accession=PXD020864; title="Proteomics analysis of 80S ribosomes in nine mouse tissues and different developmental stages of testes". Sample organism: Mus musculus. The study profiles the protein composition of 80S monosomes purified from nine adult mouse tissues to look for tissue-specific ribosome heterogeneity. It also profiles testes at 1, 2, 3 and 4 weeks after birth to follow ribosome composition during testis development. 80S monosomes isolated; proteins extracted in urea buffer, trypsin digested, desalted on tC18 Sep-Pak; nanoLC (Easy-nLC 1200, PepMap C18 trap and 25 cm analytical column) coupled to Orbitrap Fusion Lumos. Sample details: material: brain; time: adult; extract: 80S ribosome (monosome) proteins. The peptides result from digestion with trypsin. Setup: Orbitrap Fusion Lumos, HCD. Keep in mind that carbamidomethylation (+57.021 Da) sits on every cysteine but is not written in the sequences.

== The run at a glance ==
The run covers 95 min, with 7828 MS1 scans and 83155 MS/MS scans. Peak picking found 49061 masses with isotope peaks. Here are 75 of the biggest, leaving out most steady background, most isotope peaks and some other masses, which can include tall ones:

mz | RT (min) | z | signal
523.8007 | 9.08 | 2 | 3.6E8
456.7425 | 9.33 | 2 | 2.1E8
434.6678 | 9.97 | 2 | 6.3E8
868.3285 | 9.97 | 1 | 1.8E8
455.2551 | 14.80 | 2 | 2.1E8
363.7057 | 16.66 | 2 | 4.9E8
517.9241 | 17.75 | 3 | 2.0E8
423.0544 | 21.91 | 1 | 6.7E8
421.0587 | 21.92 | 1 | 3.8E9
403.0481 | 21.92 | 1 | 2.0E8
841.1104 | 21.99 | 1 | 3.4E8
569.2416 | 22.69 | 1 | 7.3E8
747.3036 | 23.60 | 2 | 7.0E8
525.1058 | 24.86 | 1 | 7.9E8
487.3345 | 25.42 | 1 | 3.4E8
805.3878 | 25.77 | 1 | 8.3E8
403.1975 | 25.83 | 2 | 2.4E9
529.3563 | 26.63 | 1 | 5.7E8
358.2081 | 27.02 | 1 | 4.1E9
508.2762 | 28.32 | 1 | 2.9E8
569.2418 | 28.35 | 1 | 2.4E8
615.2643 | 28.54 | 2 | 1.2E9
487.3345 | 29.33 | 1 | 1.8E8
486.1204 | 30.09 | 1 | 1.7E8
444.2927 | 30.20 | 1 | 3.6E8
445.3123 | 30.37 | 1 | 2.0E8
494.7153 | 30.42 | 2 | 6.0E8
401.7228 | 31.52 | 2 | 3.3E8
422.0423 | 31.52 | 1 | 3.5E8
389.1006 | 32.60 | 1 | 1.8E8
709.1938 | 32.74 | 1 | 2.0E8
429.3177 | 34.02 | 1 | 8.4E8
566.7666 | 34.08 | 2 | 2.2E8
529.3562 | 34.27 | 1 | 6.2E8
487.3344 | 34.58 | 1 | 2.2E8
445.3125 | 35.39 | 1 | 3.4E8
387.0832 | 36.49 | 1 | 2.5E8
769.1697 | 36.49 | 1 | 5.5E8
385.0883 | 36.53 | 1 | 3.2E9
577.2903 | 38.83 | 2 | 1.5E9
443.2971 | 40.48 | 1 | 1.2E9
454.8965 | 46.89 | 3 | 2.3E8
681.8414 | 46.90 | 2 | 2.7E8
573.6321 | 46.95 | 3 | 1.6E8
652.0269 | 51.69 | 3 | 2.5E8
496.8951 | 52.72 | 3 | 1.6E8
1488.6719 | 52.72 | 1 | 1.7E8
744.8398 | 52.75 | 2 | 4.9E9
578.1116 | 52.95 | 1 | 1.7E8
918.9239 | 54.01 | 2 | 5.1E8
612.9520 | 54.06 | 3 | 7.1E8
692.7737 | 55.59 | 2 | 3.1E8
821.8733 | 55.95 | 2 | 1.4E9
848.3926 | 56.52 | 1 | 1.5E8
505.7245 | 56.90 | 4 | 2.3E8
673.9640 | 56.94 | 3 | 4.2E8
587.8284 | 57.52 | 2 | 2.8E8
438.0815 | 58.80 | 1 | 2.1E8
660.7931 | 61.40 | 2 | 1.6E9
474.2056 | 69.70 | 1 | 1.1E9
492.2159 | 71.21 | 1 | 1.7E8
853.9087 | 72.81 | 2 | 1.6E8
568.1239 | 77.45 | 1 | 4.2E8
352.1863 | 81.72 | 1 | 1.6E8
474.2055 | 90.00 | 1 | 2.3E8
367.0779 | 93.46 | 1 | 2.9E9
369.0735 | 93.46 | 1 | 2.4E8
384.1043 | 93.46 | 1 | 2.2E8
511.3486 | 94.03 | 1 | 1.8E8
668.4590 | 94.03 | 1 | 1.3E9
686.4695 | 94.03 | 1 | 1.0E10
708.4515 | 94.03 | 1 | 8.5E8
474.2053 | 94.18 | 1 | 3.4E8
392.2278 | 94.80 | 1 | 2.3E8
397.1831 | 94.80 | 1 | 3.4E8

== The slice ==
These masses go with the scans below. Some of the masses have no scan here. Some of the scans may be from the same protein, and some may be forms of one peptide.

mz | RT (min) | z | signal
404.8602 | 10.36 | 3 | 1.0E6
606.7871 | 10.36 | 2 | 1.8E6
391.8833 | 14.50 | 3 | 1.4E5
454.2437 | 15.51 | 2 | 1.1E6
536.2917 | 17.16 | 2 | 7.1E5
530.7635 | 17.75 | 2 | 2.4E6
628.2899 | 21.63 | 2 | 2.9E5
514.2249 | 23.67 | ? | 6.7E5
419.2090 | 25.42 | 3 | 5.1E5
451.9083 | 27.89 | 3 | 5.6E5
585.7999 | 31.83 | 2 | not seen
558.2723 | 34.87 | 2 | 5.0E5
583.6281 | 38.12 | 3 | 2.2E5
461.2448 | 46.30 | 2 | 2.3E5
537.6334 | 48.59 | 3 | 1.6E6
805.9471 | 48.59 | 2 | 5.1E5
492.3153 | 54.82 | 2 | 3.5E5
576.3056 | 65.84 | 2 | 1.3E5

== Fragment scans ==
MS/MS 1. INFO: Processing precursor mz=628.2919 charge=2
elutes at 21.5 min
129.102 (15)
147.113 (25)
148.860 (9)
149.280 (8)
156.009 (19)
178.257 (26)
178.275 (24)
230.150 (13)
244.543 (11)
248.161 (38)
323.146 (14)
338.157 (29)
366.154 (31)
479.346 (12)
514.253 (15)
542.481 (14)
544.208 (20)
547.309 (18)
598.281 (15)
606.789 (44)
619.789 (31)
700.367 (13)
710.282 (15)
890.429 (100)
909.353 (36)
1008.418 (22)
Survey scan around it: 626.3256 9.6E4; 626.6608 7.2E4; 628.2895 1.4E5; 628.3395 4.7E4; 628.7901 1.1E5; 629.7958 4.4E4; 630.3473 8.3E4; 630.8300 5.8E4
Peak assignments: y1-H2O = 129.10; y1 = 147.11; y2-H2O = 230.15; y2 = 248.16; a3 = 338.16; b3 = 366.15; y9^2+ = 514.25; internal PMDAE = 544.21; y5 = 547.31; y8 = 890.43; b8 = 909.35; b9 = 1008.42
Potential peptides: {"[+43.0058]-ANHPMDAEVTK": 0.85, "something else": 0.15}
Source protein: AP-2 complex subunit alpha-1 (Ap2a1, P17426)

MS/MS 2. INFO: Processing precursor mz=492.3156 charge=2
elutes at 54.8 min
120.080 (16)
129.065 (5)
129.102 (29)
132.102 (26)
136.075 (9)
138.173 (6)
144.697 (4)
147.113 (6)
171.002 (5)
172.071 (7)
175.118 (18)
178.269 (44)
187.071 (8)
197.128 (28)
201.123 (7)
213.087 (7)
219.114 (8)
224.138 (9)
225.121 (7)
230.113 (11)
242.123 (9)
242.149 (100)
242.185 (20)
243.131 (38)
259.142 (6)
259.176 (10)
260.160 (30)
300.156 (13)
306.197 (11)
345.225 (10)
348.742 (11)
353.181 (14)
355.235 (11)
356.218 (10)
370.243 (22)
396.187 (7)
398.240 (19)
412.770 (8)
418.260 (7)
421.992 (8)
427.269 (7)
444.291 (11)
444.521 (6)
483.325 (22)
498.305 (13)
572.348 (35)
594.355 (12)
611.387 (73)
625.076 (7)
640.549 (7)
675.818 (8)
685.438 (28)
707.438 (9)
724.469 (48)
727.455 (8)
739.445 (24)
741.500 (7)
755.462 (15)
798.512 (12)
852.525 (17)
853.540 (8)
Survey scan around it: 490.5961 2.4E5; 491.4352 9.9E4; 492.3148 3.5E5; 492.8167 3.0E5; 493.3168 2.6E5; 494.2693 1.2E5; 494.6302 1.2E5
Peak assignments: y1 = 132.10; y2-H2O = 242.15; b2 = 242.19; y2-NH3 = 243.13; y2 = 260.16; b6^2+ = 306.20; y3-H2O = 355.24; y3-NH3 = 356.22; b3 = 370.24; b8-NH3^2+ = 418.26; b4 = 483.33; b6-NH3 = 594.36; b6 = 611.39; b7-NH3 = 707.44; b7 = 724.47; b8 = 852.53
Potential peptides: {"LKQIGALQL": 0.99}
Source protein: Glutaredoxin-1 (Glrx, Q9QUH0)

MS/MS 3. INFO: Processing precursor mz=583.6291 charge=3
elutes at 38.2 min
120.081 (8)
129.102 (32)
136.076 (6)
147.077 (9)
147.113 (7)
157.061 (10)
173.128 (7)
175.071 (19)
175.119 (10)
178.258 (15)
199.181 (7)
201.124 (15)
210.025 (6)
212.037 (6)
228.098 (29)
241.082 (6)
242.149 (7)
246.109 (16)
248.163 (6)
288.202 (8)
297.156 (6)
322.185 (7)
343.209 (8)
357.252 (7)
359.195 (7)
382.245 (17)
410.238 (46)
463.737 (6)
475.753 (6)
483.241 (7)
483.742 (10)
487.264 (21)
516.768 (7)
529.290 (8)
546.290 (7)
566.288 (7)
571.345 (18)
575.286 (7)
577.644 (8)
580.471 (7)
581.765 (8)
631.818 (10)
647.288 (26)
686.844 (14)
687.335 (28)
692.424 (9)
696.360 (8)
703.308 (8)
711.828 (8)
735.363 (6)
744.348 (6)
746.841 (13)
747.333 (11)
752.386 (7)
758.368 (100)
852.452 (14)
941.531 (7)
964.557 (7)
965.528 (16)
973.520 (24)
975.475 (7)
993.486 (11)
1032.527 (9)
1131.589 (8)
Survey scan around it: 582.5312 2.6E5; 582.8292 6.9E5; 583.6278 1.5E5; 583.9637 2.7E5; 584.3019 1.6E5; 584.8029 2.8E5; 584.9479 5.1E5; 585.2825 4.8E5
Peak assignments: y1-H2O = 129.10; a2 = 147.08; y1 = 147.11; b2-H2O = 157.06; b2 = 175.07; b3-H2O = 228.10; b3 = 246.11; y2 = 248.16; b4 = 359.20; y8^2+ = 487.26; y11^2+ = 631.82; b13^2+ = 686.84; y12-NH3^2+ = 687.34; y13^2+ = 752.39; y8 = 973.52; y10 = 1131.59
Potential peptides: {"SSAIQMGTPELEKETK": 0.99}
Source protein: A-kinase anchor protein 5 (Akap5, D3YVF0)

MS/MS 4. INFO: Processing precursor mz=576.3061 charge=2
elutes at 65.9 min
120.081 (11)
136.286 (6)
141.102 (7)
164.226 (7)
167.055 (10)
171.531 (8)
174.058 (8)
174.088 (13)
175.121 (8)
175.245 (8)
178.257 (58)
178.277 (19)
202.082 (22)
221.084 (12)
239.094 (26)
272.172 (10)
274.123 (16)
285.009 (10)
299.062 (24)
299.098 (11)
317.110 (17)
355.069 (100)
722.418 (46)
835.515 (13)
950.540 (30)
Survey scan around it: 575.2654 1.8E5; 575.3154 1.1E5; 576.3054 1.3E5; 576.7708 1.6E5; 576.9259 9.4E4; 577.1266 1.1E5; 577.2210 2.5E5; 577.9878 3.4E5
Peak assignments: Imm-F = 120.08; a2 = 174.09; y1 = 175.12; b2 = 202.08; b3-H2O = 299.10; b3 = 317.11; y6 = 722.42; y7 = 835.52; y8 = 950.54
Potential peptides: {"NSDLFTVLSR": 0.90}
Source protein: Protein furry homolog (Fry, E9Q8I9)

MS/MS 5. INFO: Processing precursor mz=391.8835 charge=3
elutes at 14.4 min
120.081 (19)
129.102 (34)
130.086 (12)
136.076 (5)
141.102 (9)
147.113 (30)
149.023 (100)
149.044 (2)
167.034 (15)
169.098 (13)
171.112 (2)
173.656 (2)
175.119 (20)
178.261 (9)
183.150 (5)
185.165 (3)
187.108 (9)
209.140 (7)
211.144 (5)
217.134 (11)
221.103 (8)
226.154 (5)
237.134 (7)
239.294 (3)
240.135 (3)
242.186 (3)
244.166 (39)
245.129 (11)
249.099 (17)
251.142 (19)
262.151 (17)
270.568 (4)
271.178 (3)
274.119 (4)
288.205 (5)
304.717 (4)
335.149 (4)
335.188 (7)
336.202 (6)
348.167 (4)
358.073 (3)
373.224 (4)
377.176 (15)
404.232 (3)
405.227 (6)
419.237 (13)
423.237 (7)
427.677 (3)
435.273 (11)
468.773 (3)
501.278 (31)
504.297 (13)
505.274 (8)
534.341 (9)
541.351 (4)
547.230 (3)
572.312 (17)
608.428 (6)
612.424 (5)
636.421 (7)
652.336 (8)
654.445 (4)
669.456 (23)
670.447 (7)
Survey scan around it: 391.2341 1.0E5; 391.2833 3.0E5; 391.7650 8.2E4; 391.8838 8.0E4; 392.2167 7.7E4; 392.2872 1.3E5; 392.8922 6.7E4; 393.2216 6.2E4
Peak assignments: Imm-F = 120.08; y1 = 175.12; a2 = 209.14; b2 = 237.13; y2 = 262.15; b6^2+ = 335.19; b3 = 336.20; y3 = 377.18; b4-H2O = 405.23; b4 = 423.24; b5-H2O = 504.30; y4 = 505.27; y5 = 652.34
Potential peptides: {"HVVSVFKDSR": 0.99}
Source protein: Protein furry homolog (Fry, E9Q8I9)

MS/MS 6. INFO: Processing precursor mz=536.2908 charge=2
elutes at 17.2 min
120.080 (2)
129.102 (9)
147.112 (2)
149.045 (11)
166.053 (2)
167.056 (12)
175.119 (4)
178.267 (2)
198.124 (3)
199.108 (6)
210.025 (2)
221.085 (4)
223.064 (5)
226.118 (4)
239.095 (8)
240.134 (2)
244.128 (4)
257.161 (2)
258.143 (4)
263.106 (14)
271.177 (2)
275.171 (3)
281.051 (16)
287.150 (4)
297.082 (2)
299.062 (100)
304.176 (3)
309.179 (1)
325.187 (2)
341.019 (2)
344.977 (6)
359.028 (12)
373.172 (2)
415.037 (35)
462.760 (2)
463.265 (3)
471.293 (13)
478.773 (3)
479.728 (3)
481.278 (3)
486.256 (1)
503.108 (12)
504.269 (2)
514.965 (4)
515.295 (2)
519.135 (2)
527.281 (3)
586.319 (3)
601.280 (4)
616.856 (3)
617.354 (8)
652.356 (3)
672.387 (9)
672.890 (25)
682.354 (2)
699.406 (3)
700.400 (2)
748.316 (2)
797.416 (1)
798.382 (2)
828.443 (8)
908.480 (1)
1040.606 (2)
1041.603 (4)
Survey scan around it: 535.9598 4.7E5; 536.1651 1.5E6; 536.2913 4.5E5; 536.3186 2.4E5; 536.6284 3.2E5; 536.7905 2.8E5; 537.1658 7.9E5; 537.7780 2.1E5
Peak assignments: none made
Potential peptides: not identified

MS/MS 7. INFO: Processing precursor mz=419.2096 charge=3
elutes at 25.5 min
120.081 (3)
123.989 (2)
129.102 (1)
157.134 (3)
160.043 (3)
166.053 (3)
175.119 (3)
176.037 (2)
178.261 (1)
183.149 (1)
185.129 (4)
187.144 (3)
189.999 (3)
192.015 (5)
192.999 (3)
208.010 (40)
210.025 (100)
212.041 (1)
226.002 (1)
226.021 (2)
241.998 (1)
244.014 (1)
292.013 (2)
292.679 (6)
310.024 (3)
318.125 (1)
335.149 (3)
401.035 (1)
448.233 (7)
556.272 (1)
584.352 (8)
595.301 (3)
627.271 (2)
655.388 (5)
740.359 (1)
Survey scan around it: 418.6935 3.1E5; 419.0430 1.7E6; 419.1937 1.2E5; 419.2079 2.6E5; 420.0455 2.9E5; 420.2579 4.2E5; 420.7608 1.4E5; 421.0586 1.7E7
Peak assignments: Imm-F = 120.08; y1 = 175.12; y2-NH3 = 318.13; y2 = 335.15; y3 = 448.23; b6-H2O = 556.27; y4 = 595.30
Potential peptides: {"KETGASSFLCR": 0.90}
Source protein: Tripeptidyl-peptidase 2 (Tpp2, Q64514)

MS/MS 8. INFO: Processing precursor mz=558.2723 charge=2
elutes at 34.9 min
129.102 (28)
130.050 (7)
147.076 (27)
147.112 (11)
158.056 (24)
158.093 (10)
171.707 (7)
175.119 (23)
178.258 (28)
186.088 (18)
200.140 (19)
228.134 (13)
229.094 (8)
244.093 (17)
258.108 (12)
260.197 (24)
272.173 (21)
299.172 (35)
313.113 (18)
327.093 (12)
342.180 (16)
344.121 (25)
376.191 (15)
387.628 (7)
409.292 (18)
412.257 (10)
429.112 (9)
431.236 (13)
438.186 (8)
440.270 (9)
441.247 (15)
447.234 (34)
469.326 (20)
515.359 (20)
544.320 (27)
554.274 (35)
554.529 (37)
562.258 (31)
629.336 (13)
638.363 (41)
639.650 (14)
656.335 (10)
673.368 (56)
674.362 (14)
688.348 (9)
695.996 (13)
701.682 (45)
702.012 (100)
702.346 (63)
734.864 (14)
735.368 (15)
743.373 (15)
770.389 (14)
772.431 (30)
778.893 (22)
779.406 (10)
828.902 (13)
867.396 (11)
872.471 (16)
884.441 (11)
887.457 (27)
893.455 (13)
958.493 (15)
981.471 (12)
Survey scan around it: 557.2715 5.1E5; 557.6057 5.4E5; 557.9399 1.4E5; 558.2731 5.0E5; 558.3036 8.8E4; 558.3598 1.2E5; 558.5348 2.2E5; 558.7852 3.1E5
Peak assignments: b1 = 158.06; y1-NH3 = 158.09; y1 = 175.12; b2 = 229.09; b3-NH3 = 327.09; b3 = 344.12; y3 = 431.24; y4 = 544.32; y5-NH3 = 656.34; y5 = 673.37; y6 = 772.43; y7 = 887.46; y8 = 958.49
Potential peptides: {"[+43.0058]-NADVELQQR": 0.85, "something else": 0.15}
Source protein: AP-2 complex subunit alpha-1 (Ap2a1, P17426) (or a close relative)

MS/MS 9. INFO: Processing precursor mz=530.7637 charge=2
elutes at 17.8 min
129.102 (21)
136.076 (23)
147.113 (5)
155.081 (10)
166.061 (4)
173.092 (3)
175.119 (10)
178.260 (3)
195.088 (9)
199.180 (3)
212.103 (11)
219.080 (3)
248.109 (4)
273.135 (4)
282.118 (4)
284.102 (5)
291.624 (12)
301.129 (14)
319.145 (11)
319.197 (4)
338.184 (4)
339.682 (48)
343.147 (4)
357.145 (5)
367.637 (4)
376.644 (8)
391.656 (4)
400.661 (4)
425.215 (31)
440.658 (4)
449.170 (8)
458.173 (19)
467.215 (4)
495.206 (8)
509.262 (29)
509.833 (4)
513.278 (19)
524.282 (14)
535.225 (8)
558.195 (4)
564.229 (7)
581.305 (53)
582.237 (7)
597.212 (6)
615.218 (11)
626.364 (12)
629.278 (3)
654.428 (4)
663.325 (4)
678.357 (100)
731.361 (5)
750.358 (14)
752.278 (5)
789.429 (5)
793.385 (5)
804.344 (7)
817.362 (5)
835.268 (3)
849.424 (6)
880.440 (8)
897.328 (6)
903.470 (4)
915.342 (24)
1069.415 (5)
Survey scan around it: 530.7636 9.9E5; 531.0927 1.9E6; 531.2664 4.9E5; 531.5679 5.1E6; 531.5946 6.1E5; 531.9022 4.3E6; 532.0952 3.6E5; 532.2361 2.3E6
Peak assignments: y1 = 175.12; b2 = 212.10; y8^2+ = 425.22; y5 = 535.23; y6 = 663.33; y7 = 750.36; y8 = 849.42
Potential peptides: {"[+43.0058]-PAVSKGDGMR": 0.70, "something else": 0.30}
Source protein: AP-2 complex subunit alpha-1 (Ap2a1, P17426) (or a close relative), if the peptide is right

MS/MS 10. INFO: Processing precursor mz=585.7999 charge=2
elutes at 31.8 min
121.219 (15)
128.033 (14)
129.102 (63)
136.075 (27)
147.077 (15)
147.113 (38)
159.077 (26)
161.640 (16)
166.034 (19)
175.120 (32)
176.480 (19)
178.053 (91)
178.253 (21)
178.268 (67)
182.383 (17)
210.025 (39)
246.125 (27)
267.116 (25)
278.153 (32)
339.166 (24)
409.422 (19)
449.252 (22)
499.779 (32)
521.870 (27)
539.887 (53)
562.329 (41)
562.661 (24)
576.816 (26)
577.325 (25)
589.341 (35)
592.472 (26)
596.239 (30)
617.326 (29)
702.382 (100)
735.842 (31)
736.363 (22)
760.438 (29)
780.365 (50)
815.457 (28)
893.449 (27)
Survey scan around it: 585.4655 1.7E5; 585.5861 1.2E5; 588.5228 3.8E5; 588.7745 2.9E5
Peak assignments: y1-H2O = 129.10; y1 = 147.11; y2 = 278.15; y8^2+ = 449.25; y9^2+ = 499.78; b5 = 596.24; y7 = 760.44; b7 = 780.37; b8 = 893.45
Potential peptides: {"[+43.0058]-ETHNAAIIMK": 0.65, "something else": 0.35}
Source protein: Glia maturation factor beta (Gmfb, Q9CQI3), if the peptide is right

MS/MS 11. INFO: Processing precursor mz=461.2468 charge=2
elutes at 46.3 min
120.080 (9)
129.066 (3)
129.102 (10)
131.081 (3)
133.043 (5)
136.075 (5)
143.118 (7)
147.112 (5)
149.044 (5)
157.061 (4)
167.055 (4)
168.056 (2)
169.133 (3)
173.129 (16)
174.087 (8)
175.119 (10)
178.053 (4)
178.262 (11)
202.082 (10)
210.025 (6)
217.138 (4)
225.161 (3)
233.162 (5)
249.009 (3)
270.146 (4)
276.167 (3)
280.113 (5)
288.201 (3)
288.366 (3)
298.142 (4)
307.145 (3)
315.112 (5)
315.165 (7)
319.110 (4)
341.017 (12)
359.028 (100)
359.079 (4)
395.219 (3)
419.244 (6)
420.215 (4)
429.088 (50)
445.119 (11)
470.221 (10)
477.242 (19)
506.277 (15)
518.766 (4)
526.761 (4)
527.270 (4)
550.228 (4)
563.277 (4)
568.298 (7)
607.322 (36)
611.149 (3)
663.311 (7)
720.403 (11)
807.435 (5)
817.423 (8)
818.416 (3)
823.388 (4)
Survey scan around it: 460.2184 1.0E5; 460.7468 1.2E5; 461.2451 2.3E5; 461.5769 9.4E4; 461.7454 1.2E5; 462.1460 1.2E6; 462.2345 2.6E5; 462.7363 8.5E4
Peak assignments: a2 = 174.09; y1 = 175.12; b2 = 202.08; y2 = 288.20; b3-NH3 = 298.14; b3 = 315.17; y7-H2O^2+ = 395.22; y3 = 419.24; y4 = 506.28; y5 = 607.32; y6 = 720.40; y7 = 807.44
Potential peptides: {"NSLTSMLR": 0.90}
Source protein: P2Y purinoceptor 12 (P2ry12, Q9CPV9)

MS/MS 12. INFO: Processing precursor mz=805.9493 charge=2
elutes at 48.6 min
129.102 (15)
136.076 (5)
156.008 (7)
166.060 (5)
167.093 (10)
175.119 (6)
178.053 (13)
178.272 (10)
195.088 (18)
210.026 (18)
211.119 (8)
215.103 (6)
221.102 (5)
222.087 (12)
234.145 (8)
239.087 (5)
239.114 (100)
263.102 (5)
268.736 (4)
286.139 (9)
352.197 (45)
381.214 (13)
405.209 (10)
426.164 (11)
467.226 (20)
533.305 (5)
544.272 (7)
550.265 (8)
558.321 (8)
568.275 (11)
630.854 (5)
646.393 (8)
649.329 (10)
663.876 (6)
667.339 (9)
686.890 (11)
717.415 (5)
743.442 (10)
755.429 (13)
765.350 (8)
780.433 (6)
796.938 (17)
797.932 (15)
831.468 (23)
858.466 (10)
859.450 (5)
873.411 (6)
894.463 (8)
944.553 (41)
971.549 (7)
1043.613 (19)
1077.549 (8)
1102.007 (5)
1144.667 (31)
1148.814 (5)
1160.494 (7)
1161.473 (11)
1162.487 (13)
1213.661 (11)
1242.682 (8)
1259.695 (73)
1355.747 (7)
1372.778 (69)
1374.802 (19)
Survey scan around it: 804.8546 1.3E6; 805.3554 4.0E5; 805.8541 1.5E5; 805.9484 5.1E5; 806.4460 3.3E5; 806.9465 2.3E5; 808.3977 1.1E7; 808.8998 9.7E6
Peak assignments: y1 = 175.12; a2 = 211.12; b2-H2O = 221.10; b2 = 239.11; b3 = 352.20; y3 = 405.21; b4 = 467.23; y4 = 533.31; b5-H2O = 550.27; b5 = 568.28; y5 = 646.39; b6-H2O = 649.33; b6 = 667.34; y12^2+ = 686.89; y6 = 717.42; y13^2+ = 755.43; b7 = 780.43; precursor-H2O^2+ = 796.94; y7 = 831.47; b8 = 894.46; y8 = 944.55; y9 = 1043.61; y10 = 1144.67; y11-NH3 = 1242.68; y11 = 1259.70; y12-NH3 = 1355.75; y12 = 1372.78
Potential peptides: {"THIDTVINALKTER": 0.99}
Source protein: AP-2 complex subunit alpha-1 (Ap2a1, P17426)

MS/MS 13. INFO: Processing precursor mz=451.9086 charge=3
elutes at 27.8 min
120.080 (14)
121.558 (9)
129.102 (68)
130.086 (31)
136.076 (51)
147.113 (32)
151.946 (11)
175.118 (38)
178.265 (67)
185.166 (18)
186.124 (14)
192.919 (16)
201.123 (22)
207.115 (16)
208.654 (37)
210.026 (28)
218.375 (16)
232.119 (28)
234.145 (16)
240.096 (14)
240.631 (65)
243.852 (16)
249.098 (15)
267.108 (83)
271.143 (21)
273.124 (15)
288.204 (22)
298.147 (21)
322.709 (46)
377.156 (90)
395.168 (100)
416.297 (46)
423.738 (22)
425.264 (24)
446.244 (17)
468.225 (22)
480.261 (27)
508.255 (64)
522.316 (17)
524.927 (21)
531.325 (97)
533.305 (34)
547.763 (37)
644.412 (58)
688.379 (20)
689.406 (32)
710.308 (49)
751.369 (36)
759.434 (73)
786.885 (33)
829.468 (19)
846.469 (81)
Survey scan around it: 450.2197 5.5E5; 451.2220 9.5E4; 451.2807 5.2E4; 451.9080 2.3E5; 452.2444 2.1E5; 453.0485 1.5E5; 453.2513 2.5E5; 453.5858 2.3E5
Peak assignments: y1-H2O = 129.10; y1-NH3 = 130.09; y1 = 147.11; internal IS = 201.12; y3^2+ = 208.65; b2-H2O = 249.10; b2 = 267.11; b5^2+ = 298.15; y5^2+ = 322.71; b3-H2O = 377.16; b3 = 395.17; y3 = 416.30; y7^2+ = 423.74; a4 = 480.26; b4 = 508.26; y4 = 531.33; b9^2+ = 547.76; y5 = 644.41; b6 = 710.31; y6 = 759.43; y7 = 846.47
Potential peptides: {"HEQISDLDRLK": 0.99}
Source protein: Tripeptidyl-peptidase 2 (Tpp2, Q64514)

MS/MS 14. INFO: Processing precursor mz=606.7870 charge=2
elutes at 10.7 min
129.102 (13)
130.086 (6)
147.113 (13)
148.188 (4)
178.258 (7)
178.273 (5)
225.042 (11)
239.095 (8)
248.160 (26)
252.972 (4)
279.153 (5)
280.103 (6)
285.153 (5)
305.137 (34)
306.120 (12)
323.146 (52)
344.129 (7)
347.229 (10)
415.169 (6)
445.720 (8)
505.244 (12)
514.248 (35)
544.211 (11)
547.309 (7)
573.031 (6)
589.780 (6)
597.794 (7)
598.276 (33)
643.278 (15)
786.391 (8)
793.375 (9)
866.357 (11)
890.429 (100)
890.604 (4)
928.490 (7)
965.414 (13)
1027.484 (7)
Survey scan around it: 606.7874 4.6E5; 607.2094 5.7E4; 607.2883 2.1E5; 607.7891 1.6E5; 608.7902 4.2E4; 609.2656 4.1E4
Against scan 1, the neutral mass is about 43.01 Da lighter. Shared peaks include scan 1's y1, y2, y5, y8 and y9^2+. Moved by the same mass: scan 1's b3 to 323.15, b9 to 965.41.
Peak assignments: y1-H2O = 129.10; y1-NH3 = 130.09; y1 = 147.11; y2 = 248.16; b3-H2O = 305.14; b3-NH3 = 306.12; b3 = 323.15; internal PMD = 344.13; y3 = 347.23; y8^2+ = 445.72; y9-H2O^2+ = 505.24; y9^2+ = 514.25; internal PMDAE = 544.21; y5 = 547.31; precursor-NH3^2+ = 598.28; internal PMDAEV = 643.28; y7 = 793.38; y8 = 890.43; b9 = 965.41; y9 = 1027.48
Potential peptides: {"ANHPMDAEVTK": 0.99}
Source protein: AP-2 complex subunit alpha-1 (Ap2a1, P17426)

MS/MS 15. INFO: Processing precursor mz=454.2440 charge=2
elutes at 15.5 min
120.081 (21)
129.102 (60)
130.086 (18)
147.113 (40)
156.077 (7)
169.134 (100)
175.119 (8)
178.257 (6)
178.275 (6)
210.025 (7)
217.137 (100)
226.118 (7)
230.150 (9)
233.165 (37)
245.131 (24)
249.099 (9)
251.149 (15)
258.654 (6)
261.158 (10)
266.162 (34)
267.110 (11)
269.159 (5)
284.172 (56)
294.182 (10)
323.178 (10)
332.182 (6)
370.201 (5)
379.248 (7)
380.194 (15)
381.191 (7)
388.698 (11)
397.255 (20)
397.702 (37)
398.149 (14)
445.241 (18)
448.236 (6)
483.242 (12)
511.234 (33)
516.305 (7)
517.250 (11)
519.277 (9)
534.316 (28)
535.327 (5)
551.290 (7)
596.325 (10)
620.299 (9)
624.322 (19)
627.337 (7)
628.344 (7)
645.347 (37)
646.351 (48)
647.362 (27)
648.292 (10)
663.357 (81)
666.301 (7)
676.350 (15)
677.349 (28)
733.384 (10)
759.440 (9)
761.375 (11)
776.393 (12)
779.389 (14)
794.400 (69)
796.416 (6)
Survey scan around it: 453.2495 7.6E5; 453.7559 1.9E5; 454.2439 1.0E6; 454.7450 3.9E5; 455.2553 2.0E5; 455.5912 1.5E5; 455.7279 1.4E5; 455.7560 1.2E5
Peak assignments: y1-H2O = 129.10; y1-NH3 = 130.09; y1 = 147.11; a2 = 217.14; b2 = 245.13; internal EH-H2O = 249.10; internal HI = 251.15; y2-H2O = 266.16; internal EH = 267.11; y2 = 284.17; y5-H2O^2+ = 323.18; y5^2+ = 332.18; y3-H2O = 379.25; internal EHI = 380.19; b6^2+ = 381.19; y6-H2O^2+ = 388.70; y3 = 397.26; y6^2+ = 397.70; internal MEH = 398.15; precursor-H2O^2+ = 445.24; a4 = 483.24; b4 = 511.23; y4-H2O = 516.31; internal EHIH = 517.25; y4 = 534.32; a5 = 596.33; b5 = 624.32; y5-H2O = 645.35; y5 = 663.36; a6 = 733.38; b6 = 761.38; y6-H2O = 776.39; y6 = 794.40
Potential peptides: {"LMEHIHK": 0.99}
Source protein: Large ribosomal subunit protein eL19 (Rpl19, P84099)

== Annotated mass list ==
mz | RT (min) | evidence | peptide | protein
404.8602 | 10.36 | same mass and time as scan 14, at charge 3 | ANHPMDAEVTK | Ap2a1
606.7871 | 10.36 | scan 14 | ANHPMDAEVTK | Ap2a1
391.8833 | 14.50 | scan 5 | HVVSVFKDSR | Fry
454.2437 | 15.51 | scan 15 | LMEHIHK | Rpl19
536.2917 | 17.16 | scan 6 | unassigned | -
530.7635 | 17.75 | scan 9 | [+43.0058]-PAVSKGDGMR (uncertain) | Ap2a1 (or a close relative), if the peptide is right
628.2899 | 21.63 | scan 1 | [+43.0058]-ANHPMDAEVTK | Ap2a1
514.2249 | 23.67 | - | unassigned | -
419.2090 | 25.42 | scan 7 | KETGASSFLCR | Tpp2
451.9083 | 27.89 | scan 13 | HEQISDLDRLK | Tpp2
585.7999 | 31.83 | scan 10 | [+43.0058]-ETHNAAIIMK (uncertain) | Gmfb, if the peptide is right
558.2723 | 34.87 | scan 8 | [+43.0058]-NADVELQQR | Ap2a1 (or a close relative)
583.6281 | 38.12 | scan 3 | SSAIQMGTPELEKETK | Akap5
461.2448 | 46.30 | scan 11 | NSLTSMLR | P2ry12
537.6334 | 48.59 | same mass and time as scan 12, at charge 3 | THIDTVINALKTER | Ap2a1
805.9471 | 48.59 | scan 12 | THIDTVINALKTER | Ap2a1
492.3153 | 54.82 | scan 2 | LKQIGALQL | Glrx
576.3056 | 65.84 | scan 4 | NSDLFTVLSR | Fry

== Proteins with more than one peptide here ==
- Scans 1, 8, 12 and 14: 3 peptides of AP-2 complex subunit alpha-1 (Ap2a1, P17426). These scans cover residues 368-381, 571-579 and 895-905 of its 977 residues. 1 of the peptides could also come from a close relative. Scan 9 may belong here too.
- Scans 4 and 5: 2 peptides of Protein furry homolog (Fry, E9Q8I9). These scans cover residues 1832-1841 and 1928-1937 of its 3020 residues.
- Scans 7 and 13: 2 peptides of Tripeptidyl-peptidase 2 (Tpp2, Q64514). These scans cover residues 19-29 and 894-904 of its 1262 residues.